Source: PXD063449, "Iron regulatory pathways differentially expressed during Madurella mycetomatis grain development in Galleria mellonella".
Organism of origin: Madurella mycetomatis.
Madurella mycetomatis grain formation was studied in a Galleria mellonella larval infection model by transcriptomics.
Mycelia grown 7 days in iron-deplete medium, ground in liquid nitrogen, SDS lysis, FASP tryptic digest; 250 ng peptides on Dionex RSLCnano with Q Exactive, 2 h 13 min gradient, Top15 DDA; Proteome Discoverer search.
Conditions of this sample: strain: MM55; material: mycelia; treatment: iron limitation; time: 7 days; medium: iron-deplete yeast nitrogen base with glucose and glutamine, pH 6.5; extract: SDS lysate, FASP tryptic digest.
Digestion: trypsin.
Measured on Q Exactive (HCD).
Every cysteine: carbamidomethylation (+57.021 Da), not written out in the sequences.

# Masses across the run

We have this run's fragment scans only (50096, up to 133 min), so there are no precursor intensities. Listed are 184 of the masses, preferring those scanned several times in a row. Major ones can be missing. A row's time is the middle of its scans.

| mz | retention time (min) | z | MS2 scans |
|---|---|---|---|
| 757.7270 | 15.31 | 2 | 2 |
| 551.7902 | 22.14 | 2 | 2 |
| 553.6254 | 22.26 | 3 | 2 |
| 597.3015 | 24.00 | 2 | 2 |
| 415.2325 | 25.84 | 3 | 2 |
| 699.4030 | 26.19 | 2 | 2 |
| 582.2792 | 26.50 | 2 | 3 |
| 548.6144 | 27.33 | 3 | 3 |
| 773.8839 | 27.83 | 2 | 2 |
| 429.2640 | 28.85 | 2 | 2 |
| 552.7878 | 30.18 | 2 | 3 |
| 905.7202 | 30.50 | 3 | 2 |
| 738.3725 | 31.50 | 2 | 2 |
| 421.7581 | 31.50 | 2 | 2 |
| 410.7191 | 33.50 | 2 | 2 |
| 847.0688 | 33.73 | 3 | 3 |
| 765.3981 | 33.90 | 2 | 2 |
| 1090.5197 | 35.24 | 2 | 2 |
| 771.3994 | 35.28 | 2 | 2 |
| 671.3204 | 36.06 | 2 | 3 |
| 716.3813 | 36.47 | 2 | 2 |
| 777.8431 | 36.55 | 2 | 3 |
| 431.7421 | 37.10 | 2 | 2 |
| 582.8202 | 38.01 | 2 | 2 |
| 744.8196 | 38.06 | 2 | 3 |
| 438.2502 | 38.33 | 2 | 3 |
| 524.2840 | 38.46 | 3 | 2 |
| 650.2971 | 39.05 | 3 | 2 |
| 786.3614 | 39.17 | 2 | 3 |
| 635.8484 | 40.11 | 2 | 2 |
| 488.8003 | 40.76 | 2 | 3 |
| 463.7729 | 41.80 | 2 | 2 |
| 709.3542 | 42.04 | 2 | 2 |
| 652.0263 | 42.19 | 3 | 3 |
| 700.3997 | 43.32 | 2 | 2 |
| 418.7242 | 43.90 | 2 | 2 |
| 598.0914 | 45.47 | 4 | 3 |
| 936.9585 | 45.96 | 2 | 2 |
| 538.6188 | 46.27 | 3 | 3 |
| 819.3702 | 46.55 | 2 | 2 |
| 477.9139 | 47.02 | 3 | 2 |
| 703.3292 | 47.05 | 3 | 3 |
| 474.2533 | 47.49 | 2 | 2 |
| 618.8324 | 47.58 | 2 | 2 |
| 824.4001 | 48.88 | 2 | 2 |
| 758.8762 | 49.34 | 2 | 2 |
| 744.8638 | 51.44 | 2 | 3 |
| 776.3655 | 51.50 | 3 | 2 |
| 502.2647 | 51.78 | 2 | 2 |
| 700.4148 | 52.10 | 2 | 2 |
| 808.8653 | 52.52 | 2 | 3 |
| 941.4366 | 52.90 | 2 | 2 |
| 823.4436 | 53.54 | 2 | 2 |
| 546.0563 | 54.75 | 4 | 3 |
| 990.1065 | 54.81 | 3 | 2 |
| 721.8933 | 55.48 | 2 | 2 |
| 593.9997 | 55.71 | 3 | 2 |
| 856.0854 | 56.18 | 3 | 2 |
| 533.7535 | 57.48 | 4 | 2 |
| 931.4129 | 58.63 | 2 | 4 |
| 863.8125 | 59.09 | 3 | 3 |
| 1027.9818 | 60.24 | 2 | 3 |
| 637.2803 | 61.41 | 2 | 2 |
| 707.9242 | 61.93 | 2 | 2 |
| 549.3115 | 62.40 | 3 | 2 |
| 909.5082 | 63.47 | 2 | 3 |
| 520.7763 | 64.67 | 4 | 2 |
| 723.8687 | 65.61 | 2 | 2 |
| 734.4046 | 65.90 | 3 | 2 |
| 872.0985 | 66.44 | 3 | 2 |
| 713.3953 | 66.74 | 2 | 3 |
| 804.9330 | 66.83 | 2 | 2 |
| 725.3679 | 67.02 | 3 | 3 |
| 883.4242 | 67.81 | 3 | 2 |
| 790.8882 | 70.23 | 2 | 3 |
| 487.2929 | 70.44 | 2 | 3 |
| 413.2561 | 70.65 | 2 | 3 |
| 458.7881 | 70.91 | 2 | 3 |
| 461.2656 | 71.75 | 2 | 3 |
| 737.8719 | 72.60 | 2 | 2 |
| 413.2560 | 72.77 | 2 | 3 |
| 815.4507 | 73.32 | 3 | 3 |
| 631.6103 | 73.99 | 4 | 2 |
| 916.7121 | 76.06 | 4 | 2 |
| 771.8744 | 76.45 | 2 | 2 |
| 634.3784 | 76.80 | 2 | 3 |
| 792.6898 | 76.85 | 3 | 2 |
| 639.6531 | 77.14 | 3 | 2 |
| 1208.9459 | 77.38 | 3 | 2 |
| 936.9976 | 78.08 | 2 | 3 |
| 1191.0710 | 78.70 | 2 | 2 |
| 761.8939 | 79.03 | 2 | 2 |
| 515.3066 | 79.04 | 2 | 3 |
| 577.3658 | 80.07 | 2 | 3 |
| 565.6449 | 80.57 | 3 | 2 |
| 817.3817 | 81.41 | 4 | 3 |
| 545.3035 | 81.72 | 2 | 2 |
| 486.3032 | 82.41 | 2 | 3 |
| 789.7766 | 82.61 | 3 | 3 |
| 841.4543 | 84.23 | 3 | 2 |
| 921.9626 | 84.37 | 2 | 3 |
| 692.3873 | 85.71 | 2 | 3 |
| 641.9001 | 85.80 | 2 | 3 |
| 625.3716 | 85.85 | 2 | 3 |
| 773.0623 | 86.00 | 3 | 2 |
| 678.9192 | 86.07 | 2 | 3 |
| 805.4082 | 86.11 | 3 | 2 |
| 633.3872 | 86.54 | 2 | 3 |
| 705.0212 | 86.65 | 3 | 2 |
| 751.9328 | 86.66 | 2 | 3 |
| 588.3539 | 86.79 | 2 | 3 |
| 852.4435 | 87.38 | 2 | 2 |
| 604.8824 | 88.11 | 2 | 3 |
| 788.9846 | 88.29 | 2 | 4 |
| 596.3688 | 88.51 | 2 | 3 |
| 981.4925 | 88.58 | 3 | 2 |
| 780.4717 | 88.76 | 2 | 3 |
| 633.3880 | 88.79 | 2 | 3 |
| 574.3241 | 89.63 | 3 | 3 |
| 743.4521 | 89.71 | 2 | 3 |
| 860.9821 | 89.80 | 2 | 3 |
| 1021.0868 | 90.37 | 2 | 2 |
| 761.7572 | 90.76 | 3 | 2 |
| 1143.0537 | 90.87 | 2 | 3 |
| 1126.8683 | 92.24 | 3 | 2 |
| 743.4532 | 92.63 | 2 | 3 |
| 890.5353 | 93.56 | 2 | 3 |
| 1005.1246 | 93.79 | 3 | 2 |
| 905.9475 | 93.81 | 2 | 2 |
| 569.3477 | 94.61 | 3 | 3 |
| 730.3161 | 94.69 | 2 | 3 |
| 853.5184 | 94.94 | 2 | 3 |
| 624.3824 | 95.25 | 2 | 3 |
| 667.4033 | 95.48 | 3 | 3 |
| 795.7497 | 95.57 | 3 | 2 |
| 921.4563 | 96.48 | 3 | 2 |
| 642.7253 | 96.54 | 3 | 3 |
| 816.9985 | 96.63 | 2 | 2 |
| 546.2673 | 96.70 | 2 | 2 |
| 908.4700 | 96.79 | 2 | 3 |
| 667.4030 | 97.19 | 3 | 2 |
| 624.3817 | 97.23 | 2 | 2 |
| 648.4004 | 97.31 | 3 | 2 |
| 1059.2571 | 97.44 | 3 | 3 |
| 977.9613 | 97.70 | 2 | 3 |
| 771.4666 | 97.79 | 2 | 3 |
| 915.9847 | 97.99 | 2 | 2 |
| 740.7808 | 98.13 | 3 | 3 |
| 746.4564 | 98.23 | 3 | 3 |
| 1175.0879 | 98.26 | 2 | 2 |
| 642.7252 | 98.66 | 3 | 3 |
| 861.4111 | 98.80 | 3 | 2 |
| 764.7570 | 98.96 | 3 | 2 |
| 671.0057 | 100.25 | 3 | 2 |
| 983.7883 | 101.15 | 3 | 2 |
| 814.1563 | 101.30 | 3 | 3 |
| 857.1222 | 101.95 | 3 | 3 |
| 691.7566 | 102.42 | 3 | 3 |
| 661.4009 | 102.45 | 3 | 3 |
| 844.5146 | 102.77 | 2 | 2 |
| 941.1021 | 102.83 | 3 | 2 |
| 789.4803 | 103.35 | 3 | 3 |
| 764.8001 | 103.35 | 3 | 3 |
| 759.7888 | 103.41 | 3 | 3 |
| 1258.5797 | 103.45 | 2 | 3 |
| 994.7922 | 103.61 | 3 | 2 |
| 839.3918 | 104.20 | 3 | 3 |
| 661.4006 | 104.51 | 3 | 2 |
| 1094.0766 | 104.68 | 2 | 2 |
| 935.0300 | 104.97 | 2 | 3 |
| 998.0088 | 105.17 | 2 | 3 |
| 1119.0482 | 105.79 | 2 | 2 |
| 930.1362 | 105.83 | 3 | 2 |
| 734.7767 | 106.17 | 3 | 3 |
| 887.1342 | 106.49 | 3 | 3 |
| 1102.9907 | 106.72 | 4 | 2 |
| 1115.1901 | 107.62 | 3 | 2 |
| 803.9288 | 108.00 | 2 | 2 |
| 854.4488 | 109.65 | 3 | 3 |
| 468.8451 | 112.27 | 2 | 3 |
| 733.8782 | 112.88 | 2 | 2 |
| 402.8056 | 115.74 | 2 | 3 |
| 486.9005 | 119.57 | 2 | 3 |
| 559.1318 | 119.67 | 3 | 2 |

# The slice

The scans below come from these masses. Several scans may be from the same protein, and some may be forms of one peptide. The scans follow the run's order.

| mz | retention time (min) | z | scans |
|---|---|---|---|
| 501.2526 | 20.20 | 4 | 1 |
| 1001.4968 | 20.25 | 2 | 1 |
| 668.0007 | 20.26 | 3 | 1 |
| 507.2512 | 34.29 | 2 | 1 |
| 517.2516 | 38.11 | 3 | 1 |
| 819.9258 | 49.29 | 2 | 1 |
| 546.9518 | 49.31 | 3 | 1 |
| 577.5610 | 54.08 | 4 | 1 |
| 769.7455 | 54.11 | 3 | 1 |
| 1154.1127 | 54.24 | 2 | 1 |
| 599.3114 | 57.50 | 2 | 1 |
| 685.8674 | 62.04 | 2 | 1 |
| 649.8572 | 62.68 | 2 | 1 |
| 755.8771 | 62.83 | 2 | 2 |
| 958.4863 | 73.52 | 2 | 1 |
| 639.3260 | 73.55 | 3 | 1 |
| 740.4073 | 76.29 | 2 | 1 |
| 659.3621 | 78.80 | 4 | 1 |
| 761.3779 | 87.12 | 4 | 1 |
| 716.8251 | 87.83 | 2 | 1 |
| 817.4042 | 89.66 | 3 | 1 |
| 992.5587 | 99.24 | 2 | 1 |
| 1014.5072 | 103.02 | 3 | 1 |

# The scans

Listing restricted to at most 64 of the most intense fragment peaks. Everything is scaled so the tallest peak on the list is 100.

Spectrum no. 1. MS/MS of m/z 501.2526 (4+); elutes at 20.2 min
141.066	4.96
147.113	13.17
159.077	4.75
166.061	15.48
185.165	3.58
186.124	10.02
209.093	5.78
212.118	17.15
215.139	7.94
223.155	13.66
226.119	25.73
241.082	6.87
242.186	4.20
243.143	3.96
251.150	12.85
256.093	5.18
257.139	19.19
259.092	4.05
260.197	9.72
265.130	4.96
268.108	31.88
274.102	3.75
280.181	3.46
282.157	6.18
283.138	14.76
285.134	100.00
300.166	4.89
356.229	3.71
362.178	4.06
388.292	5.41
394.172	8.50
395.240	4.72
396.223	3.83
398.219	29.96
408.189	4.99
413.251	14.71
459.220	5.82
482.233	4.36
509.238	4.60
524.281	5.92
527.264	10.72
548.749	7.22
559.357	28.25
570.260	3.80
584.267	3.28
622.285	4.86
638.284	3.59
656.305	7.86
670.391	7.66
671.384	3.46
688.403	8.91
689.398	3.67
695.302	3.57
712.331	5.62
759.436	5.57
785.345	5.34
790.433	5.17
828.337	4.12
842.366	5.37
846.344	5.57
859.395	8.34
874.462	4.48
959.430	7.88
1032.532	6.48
Possible peptides:
1. FHIEEEGKGTDAEGNKIK (secure)
From: Phosphoglycerate kinase (MMYC01_206016, A0A175W3X8)
Fragment annotation:
141.066	internal GT-H2O
147.113	y1
159.077	internal GT
186.124	internal GK
223.155	internal HI-CO
241.082	internal EE-H2O
242.186	y2-H2O
243.143	internal NK
251.150	internal HI
256.093	internal GTD-H2O
257.139	a2
259.092	internal EE
260.197	y2
274.102	internal GTD
280.181	y5^2+
285.134	b2
300.166	internal GNK
356.229	internal NKI
388.292	y3
398.219	b3
413.251	internal GNKI
509.238	internal HIEE
527.264	b4
559.357	y5
622.285	b11^2+
656.305	b5
670.391	y6-H2O
688.403	y6
759.436	y7
785.345	b6
842.366	b7
874.462	y8
1032.532	y10

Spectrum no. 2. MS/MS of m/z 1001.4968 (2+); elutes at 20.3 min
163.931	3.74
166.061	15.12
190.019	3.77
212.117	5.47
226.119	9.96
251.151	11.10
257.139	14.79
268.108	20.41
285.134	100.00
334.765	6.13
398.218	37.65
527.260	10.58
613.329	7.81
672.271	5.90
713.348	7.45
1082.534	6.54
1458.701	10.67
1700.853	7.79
The same neutral mass as scan 1, at another charge and at about the same time. Shared peaks include scan 1's b2, b3 and b4.
Possible peptides:
1. FHIEEEGKGTDAEGNKIK (uncertain)
From: Phosphoglycerate kinase (MMYC01_206016, A0A175W3X8), if the peptide is right
Fragment annotation:
251.151	internal HI
257.139	a2
285.134	b2
398.218	b3
527.260	b4
1458.701	y14-NH3
1700.853	y16-NH3

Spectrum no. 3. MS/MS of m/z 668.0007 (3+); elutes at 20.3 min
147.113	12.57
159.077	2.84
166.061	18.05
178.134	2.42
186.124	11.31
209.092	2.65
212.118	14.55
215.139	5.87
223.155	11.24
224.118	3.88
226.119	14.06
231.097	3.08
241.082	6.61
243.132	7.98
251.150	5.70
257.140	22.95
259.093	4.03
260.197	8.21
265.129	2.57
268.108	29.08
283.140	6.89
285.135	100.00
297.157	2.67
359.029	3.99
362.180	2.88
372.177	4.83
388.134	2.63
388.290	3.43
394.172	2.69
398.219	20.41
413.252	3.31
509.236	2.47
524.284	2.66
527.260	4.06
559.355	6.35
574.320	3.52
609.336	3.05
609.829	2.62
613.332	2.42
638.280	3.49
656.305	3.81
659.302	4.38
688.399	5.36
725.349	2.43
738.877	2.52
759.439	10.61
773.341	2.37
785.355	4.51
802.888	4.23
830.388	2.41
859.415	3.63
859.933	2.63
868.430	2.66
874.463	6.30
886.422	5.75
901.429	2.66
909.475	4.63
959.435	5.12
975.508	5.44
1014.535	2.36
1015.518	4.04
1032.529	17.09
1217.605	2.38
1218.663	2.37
Same neutral mass as scan 1, at another charge and at about the same time. The peaks in common include scan 1's y1, y2, y3, y5, y6, y7, y8 and y10.
Possible peptides:
1. FHIEEEGKGTDAEGNKIK (secure)
From: Phosphoglycerate kinase (MMYC01_206016, A0A175W3X8)
Fragment annotation:
147.113	y1
159.077	internal GT
186.124	internal GK
215.139	internal IE-CO
223.155	internal HI-CO
231.097	internal EE-CO
241.082	internal EE-H2O
243.132	internal IE
251.150	internal HI
257.140	a2
259.093	internal EE
260.197	y2
285.135	b2
372.177	internal IEE
388.134	internal EEE
388.290	y3
398.219	b3
413.252	internal GNKI
509.236	internal HIEE
527.260	b4
559.355	y5
609.336	y12^2+
656.305	b5
688.399	y6
759.439	y7
785.355	b6
802.888	y15^2+
874.463	y8
975.508	y9
1014.535	y10-H2O
1015.518	y10-NH3
1032.529	y10

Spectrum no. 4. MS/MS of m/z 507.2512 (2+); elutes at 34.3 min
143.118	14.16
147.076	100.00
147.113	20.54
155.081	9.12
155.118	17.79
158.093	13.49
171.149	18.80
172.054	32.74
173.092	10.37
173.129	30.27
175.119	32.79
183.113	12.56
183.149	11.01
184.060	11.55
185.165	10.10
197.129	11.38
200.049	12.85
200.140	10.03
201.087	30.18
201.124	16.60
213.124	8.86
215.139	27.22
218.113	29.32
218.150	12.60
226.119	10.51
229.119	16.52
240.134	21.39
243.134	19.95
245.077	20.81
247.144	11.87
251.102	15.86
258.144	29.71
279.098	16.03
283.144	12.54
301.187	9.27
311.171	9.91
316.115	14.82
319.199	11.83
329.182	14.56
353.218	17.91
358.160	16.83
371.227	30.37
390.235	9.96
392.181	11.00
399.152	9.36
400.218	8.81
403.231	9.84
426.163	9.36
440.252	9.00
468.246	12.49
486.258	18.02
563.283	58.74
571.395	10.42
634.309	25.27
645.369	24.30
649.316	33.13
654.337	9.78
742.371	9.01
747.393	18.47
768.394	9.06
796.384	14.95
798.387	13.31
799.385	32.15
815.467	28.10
Possible peptides:
1. KELDYFAQ (secure)
From: Phosphoglycerate kinase (MMYC01_206016, A0A175W3X8)
Fragment annotation:
147.076	y1
201.087	y2-NH3
218.113	y2
240.134	b2-H2O
258.144	b2
353.218	b3-H2O
358.160	internal ELD
371.227	b3
392.181	internal LDY
426.163	internal DYF
468.246	b4-H2O
486.258	b4
649.316	b5
768.394	a6
796.384	b6

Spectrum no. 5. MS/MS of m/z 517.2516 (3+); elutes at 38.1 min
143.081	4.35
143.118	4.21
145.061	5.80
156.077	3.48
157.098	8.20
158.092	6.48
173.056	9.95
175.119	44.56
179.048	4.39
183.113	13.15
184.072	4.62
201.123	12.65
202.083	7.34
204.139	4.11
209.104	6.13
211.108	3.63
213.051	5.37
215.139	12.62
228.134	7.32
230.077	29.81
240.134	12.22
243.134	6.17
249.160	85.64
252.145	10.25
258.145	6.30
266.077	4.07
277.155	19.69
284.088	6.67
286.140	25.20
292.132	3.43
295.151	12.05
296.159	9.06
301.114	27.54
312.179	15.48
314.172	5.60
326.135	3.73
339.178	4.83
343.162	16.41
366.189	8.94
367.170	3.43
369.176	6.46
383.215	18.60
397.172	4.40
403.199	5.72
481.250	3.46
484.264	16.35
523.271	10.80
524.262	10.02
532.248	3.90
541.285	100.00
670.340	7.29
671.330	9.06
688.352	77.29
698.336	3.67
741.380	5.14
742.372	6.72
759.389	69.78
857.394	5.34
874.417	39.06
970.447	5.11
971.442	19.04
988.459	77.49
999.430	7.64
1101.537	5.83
Possible peptides:
1. GDIYINDAFGTAHR (secure)
From: Phosphoglycerate kinase (MMYC01_206016, A0A175W3X8)
Fragment annotation:
145.061	a2
158.092	y1-NH3
173.056	b2
175.119	y1
202.083	internal ND-CO
209.104	internal AH
228.134	internal IN
230.077	internal ND
249.160	internal IY-CO
258.145	a3
277.155	internal IY
286.140	b3
295.151	y2-NH3
301.114	internal NDA
312.179	y2
343.162	internal IND
366.189	y3-NH3
367.170	internal GTAH
383.215	y3
484.264	y4
523.271	y5-H2O
524.262	y5-NH3
541.285	y5
670.340	y6-H2O
671.330	y6-NH3
688.352	y6
741.380	y7-H2O
759.389	y7
857.394	y8-NH3
874.417	y8
970.447	y9-H2O
971.442	y9-NH3
988.459	y9
1101.537	y10

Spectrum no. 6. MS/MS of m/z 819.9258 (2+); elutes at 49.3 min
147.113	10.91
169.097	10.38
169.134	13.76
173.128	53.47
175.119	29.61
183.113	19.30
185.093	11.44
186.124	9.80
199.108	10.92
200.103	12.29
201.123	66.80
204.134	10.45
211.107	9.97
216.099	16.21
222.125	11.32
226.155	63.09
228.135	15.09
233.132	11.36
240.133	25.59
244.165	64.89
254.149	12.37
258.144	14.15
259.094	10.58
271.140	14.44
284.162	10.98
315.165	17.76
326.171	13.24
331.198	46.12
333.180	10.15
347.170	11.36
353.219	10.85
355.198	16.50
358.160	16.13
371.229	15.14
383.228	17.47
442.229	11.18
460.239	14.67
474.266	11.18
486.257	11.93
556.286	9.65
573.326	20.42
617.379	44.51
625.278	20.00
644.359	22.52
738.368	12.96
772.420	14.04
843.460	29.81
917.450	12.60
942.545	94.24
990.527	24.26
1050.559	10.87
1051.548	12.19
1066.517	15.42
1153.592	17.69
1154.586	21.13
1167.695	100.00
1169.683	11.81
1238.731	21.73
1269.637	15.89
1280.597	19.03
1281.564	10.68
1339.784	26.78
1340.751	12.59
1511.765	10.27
Relative to scan 4, this peptide measures about 625.35 Da heavier. The peaks in common include scan 4's b2, b3 and b4. Shifted by that mass: scan 4's y1 to 772.420 (y7 here), y2 to 843.460 (y8 here).
Possible peptides:
1. KELDYFAQALESPK (secure)
From: Phosphoglycerate kinase (MMYC01_206016, A0A175W3X8)
Fragment annotation:
147.113	y1
226.155	y2-H2O
240.133	b2-H2O
244.165	y2
258.144	b2
271.140	internal AQA
331.198	y3
347.170	internal FAQ
353.219	b3-H2O
358.160	internal ELD
371.229	b3
442.229	y4-H2O
460.239	y4
486.257	b4
573.326	y5
644.359	y6
772.420	y7
843.460	y8
990.527	y9
1066.517	b9
1153.592	y10
1154.586	y10 isotope

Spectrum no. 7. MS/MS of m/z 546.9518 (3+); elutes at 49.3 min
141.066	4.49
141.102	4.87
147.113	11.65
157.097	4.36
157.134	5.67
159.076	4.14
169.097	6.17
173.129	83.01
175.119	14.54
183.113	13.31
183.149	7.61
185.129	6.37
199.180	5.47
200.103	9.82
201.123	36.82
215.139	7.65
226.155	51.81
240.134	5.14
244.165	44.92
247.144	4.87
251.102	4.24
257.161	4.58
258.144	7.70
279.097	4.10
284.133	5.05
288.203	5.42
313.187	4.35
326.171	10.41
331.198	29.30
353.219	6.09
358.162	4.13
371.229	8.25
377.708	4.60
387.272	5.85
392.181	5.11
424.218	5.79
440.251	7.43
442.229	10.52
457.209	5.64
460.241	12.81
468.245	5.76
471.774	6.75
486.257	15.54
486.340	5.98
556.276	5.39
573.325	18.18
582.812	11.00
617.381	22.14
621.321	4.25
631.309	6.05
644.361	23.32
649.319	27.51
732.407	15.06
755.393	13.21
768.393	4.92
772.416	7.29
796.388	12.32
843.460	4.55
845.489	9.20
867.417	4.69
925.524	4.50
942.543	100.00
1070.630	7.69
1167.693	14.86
The same neutral mass as scan 6, in a different charge state and at about the same time. Shared peaks include that scan's y1, y2, y3, y4, y5, y6, y7 and y8.
Possible peptides:
1. KELDYFAQALESPK (secure)
From: Phosphoglycerate kinase (MMYC01_206016, A0A175W3X8)
Fragment annotation:
147.113	y1
157.097	y3-H2O^2+
226.155	y2-H2O
240.134	b2-H2O
244.165	y2
258.144	b2
313.187	y3-H2O
331.198	y3
353.219	b3-H2O
358.162	internal ELD
371.229	b3
377.708	y7-H2O^2+
392.181	internal LDY
442.229	y4-H2O
460.241	y4
468.245	b4-H2O
486.257	b4
573.325	y5
621.321	a5
631.309	b5-H2O
644.361	y6
649.319	b5
755.393	y7-NH3
768.393	a6
772.416	y7
796.388	b6
843.460	y8
867.417	b7

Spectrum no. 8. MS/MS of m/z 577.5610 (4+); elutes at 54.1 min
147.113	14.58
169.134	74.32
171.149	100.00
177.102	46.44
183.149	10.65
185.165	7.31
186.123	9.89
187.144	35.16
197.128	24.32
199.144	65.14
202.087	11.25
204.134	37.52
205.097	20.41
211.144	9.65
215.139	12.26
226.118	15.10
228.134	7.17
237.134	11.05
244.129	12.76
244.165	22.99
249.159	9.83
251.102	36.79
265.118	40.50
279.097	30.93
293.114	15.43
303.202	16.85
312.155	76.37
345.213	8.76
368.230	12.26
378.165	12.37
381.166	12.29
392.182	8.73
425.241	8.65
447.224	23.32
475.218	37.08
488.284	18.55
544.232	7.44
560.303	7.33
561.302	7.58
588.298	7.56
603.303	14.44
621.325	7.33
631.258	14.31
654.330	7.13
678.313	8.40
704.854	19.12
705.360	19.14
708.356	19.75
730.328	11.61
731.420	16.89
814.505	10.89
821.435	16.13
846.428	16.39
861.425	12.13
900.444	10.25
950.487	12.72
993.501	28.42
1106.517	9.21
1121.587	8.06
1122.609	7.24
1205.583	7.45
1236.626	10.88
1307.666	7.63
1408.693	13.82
Possible peptides:
1. VVLPVDYITADKFDKDANVGK (secure)
From: Phosphoglycerate kinase (MMYC01_206016, A0A175W3X8)
Fragment annotation:
147.113	y1
171.149	a2
186.123	y2-H2O
199.144	b2
204.134	y2
303.202	y3
312.155	internal PVD
378.165	internal VDY
392.182	internal DYI
425.241	internal LPVD
475.218	internal PVDY
488.284	y5
561.302	y10^2+
588.298	internal PVDYI
603.303	y6
654.330	y12^2+
704.854	y13^2+
705.360	y13^2+ isotope
846.428	y8
900.444	y16^2+
993.501	y9
1121.587	y10
1236.626	y11
1307.666	y12
1408.693	y13

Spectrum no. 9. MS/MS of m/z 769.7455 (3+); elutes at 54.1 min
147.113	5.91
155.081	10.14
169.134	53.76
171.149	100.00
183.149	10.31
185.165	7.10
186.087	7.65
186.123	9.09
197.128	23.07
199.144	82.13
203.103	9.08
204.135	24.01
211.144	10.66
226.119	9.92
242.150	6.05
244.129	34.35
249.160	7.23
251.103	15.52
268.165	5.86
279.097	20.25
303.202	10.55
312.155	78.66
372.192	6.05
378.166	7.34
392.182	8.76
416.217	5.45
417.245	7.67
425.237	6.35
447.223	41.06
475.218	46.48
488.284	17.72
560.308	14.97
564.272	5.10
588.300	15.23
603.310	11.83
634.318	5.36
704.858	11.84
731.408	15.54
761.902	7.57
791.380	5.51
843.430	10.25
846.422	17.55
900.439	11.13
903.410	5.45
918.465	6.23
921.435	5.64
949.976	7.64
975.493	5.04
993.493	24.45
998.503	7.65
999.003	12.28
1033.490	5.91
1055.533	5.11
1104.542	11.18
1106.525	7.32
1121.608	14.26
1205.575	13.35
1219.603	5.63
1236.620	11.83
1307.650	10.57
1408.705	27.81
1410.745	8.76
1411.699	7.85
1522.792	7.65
Same neutral mass as scan 8, in a different charge state and at about the same time. The peaks in common include that scan's y8, y9, y10, y11, y12, y13, y13^2+ and y16^2+.
Possible peptides:
1. VVLPVDYITADKFDKDANVGK (secure)
From: Phosphoglycerate kinase (MMYC01_206016, A0A175W3X8)
Fragment annotation:
147.113	y1
169.134	internal PV-CO
171.149	a2
183.149	internal LP-CO
186.087	internal AN
186.123	y2-H2O
197.128	internal PV
199.144	b2
204.135	y2
211.144	internal LP
244.129	internal DK
251.103	internal DY-CO
279.097	internal DY
303.202	y3
312.155	internal PVD
378.166	internal VDY
392.182	internal DYI
416.217	internal TADK
417.245	y4
425.237	internal LPVD
475.218	internal PVDY
488.284	y5
588.300	internal PVDYI
603.310	y6
704.858	y13^2+
731.408	y7
846.422	y8
900.439	y16^2+
949.976	y17^2+
975.493	y9-H2O
993.493	y9
998.503	y18^2+
999.003	y18^2+ isotope
1121.608	y10
1219.603	y11-NH3
1236.620	y11
1307.650	y12
1408.705	y13

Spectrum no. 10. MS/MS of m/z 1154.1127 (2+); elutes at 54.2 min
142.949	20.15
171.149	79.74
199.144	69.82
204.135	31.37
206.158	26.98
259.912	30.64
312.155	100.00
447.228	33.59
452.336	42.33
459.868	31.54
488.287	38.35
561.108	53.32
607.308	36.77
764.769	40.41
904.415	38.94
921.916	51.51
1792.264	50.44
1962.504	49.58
The same neutral mass as scan 9, in a different charge state and at about the same time. Shared peaks include scan 9's b2, y2 and y5.
Possible peptides:
1. VVLPVDYITADKFDKDANVGK (uncertain)
From: Phosphoglycerate kinase (MMYC01_206016, A0A175W3X8), if the peptide is right
Fragment annotation:
171.149	a2
199.144	b2
204.135	y2
312.155	internal PVD
488.287	y5

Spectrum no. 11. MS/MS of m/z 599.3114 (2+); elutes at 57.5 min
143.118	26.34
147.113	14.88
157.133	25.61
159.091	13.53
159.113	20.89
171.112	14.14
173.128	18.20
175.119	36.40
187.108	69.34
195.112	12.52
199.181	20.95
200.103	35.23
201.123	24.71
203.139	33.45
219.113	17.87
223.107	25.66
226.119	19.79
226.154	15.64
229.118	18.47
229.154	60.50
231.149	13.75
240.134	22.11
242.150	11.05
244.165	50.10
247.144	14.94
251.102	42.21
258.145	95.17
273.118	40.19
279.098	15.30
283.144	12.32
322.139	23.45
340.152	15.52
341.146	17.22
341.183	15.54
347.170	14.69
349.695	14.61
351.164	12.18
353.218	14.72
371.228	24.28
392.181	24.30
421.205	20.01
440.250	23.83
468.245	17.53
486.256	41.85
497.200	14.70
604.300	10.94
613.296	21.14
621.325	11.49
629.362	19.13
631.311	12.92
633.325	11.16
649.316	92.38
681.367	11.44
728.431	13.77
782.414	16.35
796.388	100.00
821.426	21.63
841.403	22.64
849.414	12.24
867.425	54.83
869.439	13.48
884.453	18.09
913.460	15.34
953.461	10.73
Against scan 4, the neutral mass is about 184.12 Da heavier. The peaks in common include scan 4's b2, b3, b4, b5 and b6.
Possible peptides:
1. KELDYFAQAL (probable)
2. EKLDYFAQAL (outside chance)
Two adjacent residues could be the other way round.
From: Phosphoglycerate kinase (MMYC01_206016, A0A175W3X8)
Fragment annotation for the first candidate:
203.139	y2
240.134	b2-H2O
258.145	b2
347.170	internal FAQ
353.218	b3-H2O
371.228	b3
392.181	internal LDY
468.245	b4-H2O
486.256	b4
497.200	internal DYFA
621.325	a5
631.311	b5-H2O
649.316	b5
796.388	b6
849.414	b7-H2O
867.425	b7

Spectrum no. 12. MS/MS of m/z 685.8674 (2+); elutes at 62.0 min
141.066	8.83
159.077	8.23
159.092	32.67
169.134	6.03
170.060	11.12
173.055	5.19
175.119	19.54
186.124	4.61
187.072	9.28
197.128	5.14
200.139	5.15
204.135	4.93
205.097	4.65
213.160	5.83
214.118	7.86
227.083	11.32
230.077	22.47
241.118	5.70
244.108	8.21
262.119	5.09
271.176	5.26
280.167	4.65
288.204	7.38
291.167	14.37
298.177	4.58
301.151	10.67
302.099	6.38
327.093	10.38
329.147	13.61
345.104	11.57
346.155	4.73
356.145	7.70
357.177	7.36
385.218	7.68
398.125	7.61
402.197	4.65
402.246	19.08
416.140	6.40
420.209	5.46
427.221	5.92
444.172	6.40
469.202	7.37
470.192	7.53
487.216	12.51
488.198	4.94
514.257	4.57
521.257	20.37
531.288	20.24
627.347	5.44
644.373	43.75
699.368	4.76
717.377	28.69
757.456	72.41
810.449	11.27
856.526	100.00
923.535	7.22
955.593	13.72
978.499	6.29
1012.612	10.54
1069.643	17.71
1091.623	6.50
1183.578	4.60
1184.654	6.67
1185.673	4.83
Possible peptides:
1. ADN[Deamidated]GGVVLLENLR (secure)
From: Phosphoglycerate kinase (MMYC01_206016, A0A175W3X8)
Fragment annotation:
159.077	a2
173.055	internal N[Deamidated]G
175.119	y1
187.072	b2
213.160	internal VL
214.118	internal GGV
230.077	internal N[Deamidated]GG
271.176	y2-NH3
288.204	y2
302.099	b3
329.147	internal N[Deamidated]GGV
345.104	internal DN[Deamidated]GG
357.177	internal LEN
385.218	y3-NH3
402.246	y3
416.140	b5
514.257	y4-NH3
531.288	y4
627.347	y5-NH3
644.373	y5
757.456	y6
856.526	y7
955.593	y8
1012.612	y9
1069.643	y10
1184.654	y11

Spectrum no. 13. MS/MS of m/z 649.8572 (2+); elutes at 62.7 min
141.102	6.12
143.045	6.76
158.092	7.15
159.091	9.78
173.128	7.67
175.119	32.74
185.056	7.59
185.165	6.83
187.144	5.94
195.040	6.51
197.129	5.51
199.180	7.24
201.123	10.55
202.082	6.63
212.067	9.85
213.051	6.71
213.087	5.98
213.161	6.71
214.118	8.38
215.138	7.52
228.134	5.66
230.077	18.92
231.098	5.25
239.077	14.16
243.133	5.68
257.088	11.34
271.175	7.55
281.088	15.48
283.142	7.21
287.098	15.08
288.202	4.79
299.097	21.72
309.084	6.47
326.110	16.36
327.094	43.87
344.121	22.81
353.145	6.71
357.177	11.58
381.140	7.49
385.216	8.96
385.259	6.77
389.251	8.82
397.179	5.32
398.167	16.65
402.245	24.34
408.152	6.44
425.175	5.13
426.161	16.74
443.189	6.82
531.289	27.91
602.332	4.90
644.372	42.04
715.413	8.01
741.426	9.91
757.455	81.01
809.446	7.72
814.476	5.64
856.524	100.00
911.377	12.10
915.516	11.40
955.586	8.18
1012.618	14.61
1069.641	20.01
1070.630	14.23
Compared with scan 12, the neutral mass is about 72.02 Da lighter. The peaks in common include that scan's y3, y4, y5, y6, y7, y8, y9 and y10. Shifted by that mass: scan 12's b3 to 230.077 (b2 here), b5 to 344.121 (b4 here).
Possible peptides:
1. DNGGVVLLENLR (secure)
From: Phosphoglycerate kinase (MMYC01_206016, A0A175W3X8)
Fragment annotation:
158.092	y1-NH3
175.119	y1
185.165	internal VL-CO
202.082	a2
212.067	b2-H2O
213.051	b2-NH3
213.161	internal VL
214.118	internal GGV
215.138	internal LE-CO
228.134	internal NL
230.077	b2
243.133	internal LE
271.175	y2-NH3
287.098	b3
288.202	y2
326.110	b4-H2O
327.094	b4-NH3
344.121	b4
357.177	internal LEN
385.216	y3-NH3
402.245	y3
425.175	b5-H2O
426.161	b5-NH3
443.189	b5
531.289	y4
644.372	y5
757.455	y6
856.524	y7
955.586	y8
1012.618	y9
1069.641	y10

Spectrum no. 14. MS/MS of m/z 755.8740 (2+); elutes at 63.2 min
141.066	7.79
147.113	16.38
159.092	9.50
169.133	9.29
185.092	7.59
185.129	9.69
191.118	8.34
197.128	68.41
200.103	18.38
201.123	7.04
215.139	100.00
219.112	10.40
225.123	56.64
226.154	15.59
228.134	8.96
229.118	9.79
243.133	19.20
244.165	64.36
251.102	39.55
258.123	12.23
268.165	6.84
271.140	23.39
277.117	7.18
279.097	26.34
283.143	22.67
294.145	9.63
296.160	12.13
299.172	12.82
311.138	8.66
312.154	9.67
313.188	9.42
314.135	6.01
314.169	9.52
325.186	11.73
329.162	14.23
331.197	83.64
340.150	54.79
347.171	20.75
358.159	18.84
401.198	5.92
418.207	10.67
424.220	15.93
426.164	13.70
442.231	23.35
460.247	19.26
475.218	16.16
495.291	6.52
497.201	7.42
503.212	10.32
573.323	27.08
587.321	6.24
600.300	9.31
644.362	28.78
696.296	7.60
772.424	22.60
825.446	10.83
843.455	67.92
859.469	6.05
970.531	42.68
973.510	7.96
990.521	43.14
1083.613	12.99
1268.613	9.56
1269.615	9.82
Against scan 7, this peptide measures about 128.10 Da lighter. Recurring here: scan 7's y1, y2, y3, y4, y5, y6, y7 and y8. Shifted by that mass: that scan's b3 to 243.133 (b2 here), b4 to 358.159 (b3 here).
Possible peptides:
1. ELDYFAQALESPK (secure)
From: Phosphoglycerate kinase (MMYC01_206016, A0A175W3X8)
Fragment annotation:
147.113	y1
185.092	internal SP
185.129	internal AL
191.118	internal FA-CO
200.103	internal AQ
201.123	internal LD-CO
215.139	a2
219.112	internal FA
225.123	b2-H2O
226.154	y2-H2O
229.118	internal LD
243.133	b2
244.165	y2
251.102	internal DY-CO
271.140	internal AQA
279.097	internal DY
283.143	internal YF-CO
311.138	internal YF
313.188	y3-H2O
314.135	internal ESP
314.169	y3-NH3
331.197	y3
340.150	b3-H2O
347.171	internal FAQ
358.159	b3
418.207	internal FAQA
426.164	internal DYF
442.231	y4-H2O
460.247	y4
497.201	internal DYFA
503.212	b4-H2O
573.323	y5
644.362	y6
772.424	y7
825.446	y8-H2O
843.455	y8
973.510	y9-NH3
990.521	y9
1268.613	y11
1269.615	y11 isotope

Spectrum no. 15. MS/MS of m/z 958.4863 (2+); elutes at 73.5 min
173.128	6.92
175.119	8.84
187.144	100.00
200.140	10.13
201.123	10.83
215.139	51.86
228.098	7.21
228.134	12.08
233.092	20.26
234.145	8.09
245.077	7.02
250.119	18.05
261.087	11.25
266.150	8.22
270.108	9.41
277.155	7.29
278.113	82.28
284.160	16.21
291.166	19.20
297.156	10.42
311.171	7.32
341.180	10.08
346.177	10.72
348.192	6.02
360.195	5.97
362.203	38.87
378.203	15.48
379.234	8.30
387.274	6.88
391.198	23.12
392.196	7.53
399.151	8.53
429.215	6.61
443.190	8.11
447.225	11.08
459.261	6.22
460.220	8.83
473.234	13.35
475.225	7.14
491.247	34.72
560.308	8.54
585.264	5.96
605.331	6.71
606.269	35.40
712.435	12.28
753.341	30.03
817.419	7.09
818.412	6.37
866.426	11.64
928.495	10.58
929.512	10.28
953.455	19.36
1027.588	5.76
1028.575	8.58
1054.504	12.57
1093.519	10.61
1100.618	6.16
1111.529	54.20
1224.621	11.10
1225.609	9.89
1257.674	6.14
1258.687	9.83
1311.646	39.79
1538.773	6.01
Possible peptides:
1. TIYNISIGTSLFDEAGSK (secure)
From: Phosphoglycerate kinase (MMYC01_206016, A0A175W3X8)
Fragment annotation:
173.128	internal IS-CO
187.144	a2
200.140	internal NI-CO
201.123	internal IS
215.139	b2
228.134	internal NI
234.145	y2
245.077	internal DE
250.119	internal YN-CO
277.155	internal IY
278.113	internal YN
291.166	y3
348.192	internal SLF
360.195	b3-H2O
362.203	y4
378.203	b3
391.198	internal IYN
473.234	y5-H2O
475.225	b4-NH3
491.247	y5
605.331	b5
606.269	y6
753.341	y7
866.426	y8
953.455	y9
1054.504	y10
1093.519	y11-H2O
1111.529	y11
1224.621	y12
1311.646	y13
1538.773	y15

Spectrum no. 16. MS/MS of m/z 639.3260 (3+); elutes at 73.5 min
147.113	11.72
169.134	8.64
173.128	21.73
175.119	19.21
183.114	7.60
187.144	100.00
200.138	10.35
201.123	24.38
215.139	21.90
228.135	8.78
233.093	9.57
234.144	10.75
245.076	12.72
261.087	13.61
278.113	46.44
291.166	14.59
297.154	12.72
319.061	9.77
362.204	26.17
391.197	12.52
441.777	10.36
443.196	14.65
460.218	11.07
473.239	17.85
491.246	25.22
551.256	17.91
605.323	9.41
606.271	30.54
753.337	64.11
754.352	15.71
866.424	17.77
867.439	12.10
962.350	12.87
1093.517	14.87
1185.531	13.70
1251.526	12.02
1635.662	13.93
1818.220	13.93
Same neutral mass as scan 15, at another charge and at about the same time. Recurring here: that scan's b5, y2, y3, y4, y5, y6, y7 and y8.
Possible peptides:
1. TIYNISIGTSLFDEAGSK (secure)
From: Phosphoglycerate kinase (MMYC01_206016, A0A175W3X8)
Fragment annotation:
147.113	y1
173.128	internal IS-CO
183.114	internal IS-H2O
187.144	a2
200.138	internal NI-CO
201.123	internal IS
215.139	b2
228.135	internal NI
234.144	y2
245.076	internal DE
278.113	internal YN
291.166	y3
362.204	y4
391.197	internal IYN
473.239	y5-H2O
491.246	y5
605.323	b5
606.271	y6
753.337	y7
866.424	y8
1093.517	y11-H2O

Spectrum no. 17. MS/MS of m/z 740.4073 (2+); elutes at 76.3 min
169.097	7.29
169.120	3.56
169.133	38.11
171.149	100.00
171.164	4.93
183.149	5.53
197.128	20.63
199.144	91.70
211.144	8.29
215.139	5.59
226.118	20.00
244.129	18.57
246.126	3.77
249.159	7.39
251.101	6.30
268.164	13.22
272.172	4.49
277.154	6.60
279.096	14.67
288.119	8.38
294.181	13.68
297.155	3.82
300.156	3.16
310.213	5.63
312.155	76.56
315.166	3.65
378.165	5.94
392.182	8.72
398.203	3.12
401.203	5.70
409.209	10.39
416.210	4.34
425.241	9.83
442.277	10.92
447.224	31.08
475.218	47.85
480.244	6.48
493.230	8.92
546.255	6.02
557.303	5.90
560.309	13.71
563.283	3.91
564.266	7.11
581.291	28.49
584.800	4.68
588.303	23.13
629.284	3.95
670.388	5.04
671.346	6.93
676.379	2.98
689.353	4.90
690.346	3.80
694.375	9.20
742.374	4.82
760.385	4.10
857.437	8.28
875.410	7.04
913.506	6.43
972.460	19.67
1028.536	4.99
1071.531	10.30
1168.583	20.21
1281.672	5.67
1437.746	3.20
Compared with scan 9, this peptide measures about 827.41 Da lighter. The peaks in common include that scan's b2. Shifted by that mass, divided by the ion's charge: that scan's y11 to 409.209 (y3 here), y12 to 480.244 (y4 here), y13 to 581.291 (y5 here), y18^2+ to 584.800 (y10^2+ here).
Possible peptides:
1. VVLPVDYITADKF (secure)
From: Phosphoglycerate kinase (MMYC01_206016, A0A175W3X8)
Fragment annotation:
169.133	internal PV-CO
171.149	a2
183.149	internal LP-CO
197.128	internal PV
199.144	b2
211.144	internal LP
215.139	internal IT
244.129	internal DK
251.101	internal DY-CO
277.154	y2-NH3
279.096	internal DY
288.119	internal TAD
294.181	y2
310.213	internal VLP
312.155	internal PVD
315.166	internal ADK
378.165	internal VDY
392.182	y3-NH3
401.203	internal ITAD
409.209	y3
416.210	internal TADK
425.241	internal LPVD
475.218	internal PVDY
480.244	y4
493.230	internal DYIT
563.283	y5-H2O
564.266	y5-NH3
581.291	y5
584.800	y10^2+
588.303	internal PVDYI
689.353	internal PVDYIT
694.375	y6
857.437	y7
972.460	y8
1071.531	y9
1168.583	y10
1281.672	y11

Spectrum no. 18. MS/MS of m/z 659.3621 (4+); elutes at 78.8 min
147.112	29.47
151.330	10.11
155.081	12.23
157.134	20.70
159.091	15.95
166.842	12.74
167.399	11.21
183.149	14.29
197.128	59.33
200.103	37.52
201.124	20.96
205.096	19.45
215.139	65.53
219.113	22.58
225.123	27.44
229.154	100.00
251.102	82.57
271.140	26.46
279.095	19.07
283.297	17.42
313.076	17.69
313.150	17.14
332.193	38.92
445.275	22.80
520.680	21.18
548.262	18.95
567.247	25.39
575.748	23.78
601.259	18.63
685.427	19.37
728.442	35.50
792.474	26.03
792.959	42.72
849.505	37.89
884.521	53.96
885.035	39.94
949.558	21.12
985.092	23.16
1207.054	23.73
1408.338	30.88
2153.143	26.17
Possible peptides:
1. ELDYFAQALESPKRPFLAILGGAK (uncertain)
From: Phosphoglycerate kinase (MMYC01_206016, A0A175W3X8), if the peptide is right
Fragment annotation:
147.112	y1
201.124	y2-NH3
215.139	a2
225.123	b2-H2O
271.140	internal AQA
332.193	y4
445.275	y5
792.474	y15^2+
884.521	y17^2+

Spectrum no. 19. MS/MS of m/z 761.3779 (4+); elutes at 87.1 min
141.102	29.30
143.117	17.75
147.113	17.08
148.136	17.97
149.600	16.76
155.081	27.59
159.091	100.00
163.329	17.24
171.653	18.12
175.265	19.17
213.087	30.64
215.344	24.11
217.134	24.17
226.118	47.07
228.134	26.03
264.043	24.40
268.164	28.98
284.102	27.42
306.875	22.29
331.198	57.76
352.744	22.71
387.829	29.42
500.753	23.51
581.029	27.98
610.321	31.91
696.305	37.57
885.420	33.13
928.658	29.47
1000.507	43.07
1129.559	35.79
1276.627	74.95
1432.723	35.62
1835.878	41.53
Possible peptides:
1. QAIDEAQTILWN[Deamidated]GPAGVFEFDKFASGTK via the M+1 peak (uncertain)
From: Phosphoglycerate kinase (MMYC01_206016, A0A175W3X8), if the peptide is right
Fragment annotation:
147.113	y1
159.091	Imm-W
226.118	internal GPA
228.134	internal AGV
500.753	y9^2+
610.321	y6
1000.507	y9
1129.559	y10
1276.627	y11
1432.723	y13

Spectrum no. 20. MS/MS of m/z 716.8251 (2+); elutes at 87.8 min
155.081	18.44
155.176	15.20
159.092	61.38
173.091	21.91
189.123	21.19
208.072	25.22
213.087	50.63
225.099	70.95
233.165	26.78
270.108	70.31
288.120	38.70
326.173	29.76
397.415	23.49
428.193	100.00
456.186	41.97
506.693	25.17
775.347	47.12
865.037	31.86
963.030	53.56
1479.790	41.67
Possible peptides:
1. ATDAEGIPDGWMGL (probable)
From: Phosphoglycerate kinase (MMYC01_206016, A0A175W3X8)
Fragment annotation:
155.081	b2-H2O
159.092	Imm-W
173.091	b2
189.123	y2
270.108	b3-H2O
288.120	b3
326.173	internal IPD
456.186	internal PDGW
775.347	y7

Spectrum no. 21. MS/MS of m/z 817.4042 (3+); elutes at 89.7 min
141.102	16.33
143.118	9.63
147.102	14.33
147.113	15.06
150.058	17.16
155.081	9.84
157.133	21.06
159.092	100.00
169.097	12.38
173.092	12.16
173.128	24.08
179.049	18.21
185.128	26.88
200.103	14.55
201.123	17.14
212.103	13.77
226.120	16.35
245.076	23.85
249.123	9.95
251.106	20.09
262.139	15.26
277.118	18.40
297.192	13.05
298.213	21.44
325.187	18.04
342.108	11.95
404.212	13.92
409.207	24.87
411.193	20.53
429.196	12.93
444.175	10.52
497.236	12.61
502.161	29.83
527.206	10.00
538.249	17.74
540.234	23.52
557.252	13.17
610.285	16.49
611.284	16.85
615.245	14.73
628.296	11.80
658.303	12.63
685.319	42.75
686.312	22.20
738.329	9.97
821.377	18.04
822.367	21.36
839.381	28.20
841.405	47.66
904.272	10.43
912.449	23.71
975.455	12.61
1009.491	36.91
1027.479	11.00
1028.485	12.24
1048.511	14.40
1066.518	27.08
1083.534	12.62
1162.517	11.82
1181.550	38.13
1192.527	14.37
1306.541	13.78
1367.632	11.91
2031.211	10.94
Possible peptides:
1. QAIDEAQTILWN[Deamidated]GPAGVFEFDK (probable)
From: Phosphoglycerate kinase (MMYC01_206016, A0A175W3X8)
Fragment annotation:
141.102	internal PA-CO
147.113	y1
155.081	internal GP
157.133	internal AI-CO
159.092	Imm-W
169.097	internal PA
185.128	internal AI
200.103	b2
226.120	internal GPA
245.076	internal DE
249.123	internal FE-CO
262.139	y2
277.118	internal FE
325.187	internal PAGV
409.207	y3
411.193	b4-NH3
429.196	internal AIDE
444.175	internal DEAQ
538.249	y4
540.234	b5-NH3
557.252	b5
610.285	b6-H2O
628.296	b6
685.319	y5
738.329	b7-H2O
839.381	b8-H2O
841.405	y7
912.449	y8
1009.491	y9
1048.511	y10-H2O
1066.518	y10
1181.550	y11
1367.632	y12

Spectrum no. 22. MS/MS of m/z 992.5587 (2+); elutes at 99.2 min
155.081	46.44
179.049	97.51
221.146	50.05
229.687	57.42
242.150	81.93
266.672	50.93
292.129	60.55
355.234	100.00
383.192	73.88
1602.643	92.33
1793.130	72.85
Possible peptides:
1. IQLIDNLLDKVNTLVIC (probable)
From: Phosphoglycerate kinase (MMYC01_206016, A0A175W3X8)
Fragment annotation:
179.049	y1
242.150	b2
292.129	y2
355.234	b3

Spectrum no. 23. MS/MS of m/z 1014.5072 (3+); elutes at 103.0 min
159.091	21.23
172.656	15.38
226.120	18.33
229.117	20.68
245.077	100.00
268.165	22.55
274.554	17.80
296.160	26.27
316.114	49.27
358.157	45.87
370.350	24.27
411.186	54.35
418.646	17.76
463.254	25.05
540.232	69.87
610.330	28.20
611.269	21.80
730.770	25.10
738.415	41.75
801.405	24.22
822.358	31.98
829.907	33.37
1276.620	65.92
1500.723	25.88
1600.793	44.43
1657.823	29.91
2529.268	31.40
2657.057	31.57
Possible peptides:
1. QAIDEAQTILWNGPAGVFEFDKFASGTK via the M+1 peak (uncertain)
From: Phosphoglycerate kinase (MMYC01_206016, A0A175W3X8), if the peptide is right
Fragment annotation:
159.091	Imm-W
226.120	internal GPA
229.117	internal ID
245.077	internal DE
296.160	b3-NH3
316.114	internal DEA
411.186	b4-NH3
463.254	y5
540.232	b5-NH3
610.330	y6
611.269	b6-NH3
738.415	y7
1276.620	y11
1600.793	y15
1657.823	y16

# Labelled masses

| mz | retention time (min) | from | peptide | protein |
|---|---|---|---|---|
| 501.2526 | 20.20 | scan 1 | FHIEEEGKGTDAEGNKIK | Phosphoglycerate kinase (A0A175W3X8) |
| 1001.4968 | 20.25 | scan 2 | FHIEEEGKGTDAEGNKIK (uncertain) | Phosphoglycerate kinase (A0A175W3X8), if the peptide is right |
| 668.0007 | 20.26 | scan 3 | FHIEEEGKGTDAEGNKIK | Phosphoglycerate kinase (A0A175W3X8) |
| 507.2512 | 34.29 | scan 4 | KELDYFAQ | Phosphoglycerate kinase (A0A175W3X8) |
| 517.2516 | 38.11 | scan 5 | GDIYINDAFGTAHR | Phosphoglycerate kinase (A0A175W3X8) |
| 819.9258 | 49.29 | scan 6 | KELDYFAQALESPK | Phosphoglycerate kinase (A0A175W3X8) |
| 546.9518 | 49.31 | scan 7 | KELDYFAQALESPK | Phosphoglycerate kinase (A0A175W3X8) |
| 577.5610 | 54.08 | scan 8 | VVLPVDYITADKFDKDANVGK | Phosphoglycerate kinase (A0A175W3X8) |
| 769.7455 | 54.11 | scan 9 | VVLPVDYITADKFDKDANVGK | Phosphoglycerate kinase (A0A175W3X8) |
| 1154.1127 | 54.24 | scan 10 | VVLPVDYITADKFDKDANVGK (uncertain) | Phosphoglycerate kinase (A0A175W3X8), if the peptide is right |
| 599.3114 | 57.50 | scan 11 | KELDYFAQAL | Phosphoglycerate kinase (A0A175W3X8) |
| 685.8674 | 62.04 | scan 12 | ADN[Deamidated]GGVVLLENLR | Phosphoglycerate kinase (A0A175W3X8) |
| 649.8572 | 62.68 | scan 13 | DNGGVVLLENLR | Phosphoglycerate kinase (A0A175W3X8) |
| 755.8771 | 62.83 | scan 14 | ELDYFAQALESPK | Phosphoglycerate kinase (A0A175W3X8) |
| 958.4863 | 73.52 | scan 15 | TIYNISIGTSLFDEAGSK | Phosphoglycerate kinase (A0A175W3X8) |
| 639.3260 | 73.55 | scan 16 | TIYNISIGTSLFDEAGSK | Phosphoglycerate kinase (A0A175W3X8) |
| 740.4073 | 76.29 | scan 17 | VVLPVDYITADKF | Phosphoglycerate kinase (A0A175W3X8) |
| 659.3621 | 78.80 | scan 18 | ELDYFAQALESPKRPFLAILGGAK (uncertain) | Phosphoglycerate kinase (A0A175W3X8), if the peptide is right |
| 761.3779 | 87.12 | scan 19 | QAIDEAQTILWN[Deamidated]GPAGVFEFDKFASGTK via the M+1 peak (uncertain) | Phosphoglycerate kinase (A0A175W3X8), if the peptide is right |
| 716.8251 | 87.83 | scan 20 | ATDAEGIPDGWMGL | Phosphoglycerate kinase (A0A175W3X8) |
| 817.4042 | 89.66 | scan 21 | QAIDEAQTILWN[Deamidated]GPAGVFEFDK | Phosphoglycerate kinase (A0A175W3X8) |
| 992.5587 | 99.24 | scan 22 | IQLIDNLLDKVNTLVIC | Phosphoglycerate kinase (A0A175W3X8) |
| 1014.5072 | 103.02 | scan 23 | QAIDEAQTILWNGPAGVFEFDKFASGTK via the M+1 peak (uncertain) | Phosphoglycerate kinase (A0A175W3X8), if the peptide is right |

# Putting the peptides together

- Scans 1, 3, 4, 5, 6, 7, 8, 9, 11, 12, 13, 14, 15, 16, 17, 20, 21 and 22: 14 peptides of Phosphoglycerate kinase (MMYC01_206016, A0A175W3X8). These scans cover residues 111-141, 158-171, 192-205, 221-237, 247-264, 280-314 and 326-347 of its 418 residues. Scans 2, 10, 18, 19 and 23 may belong here too.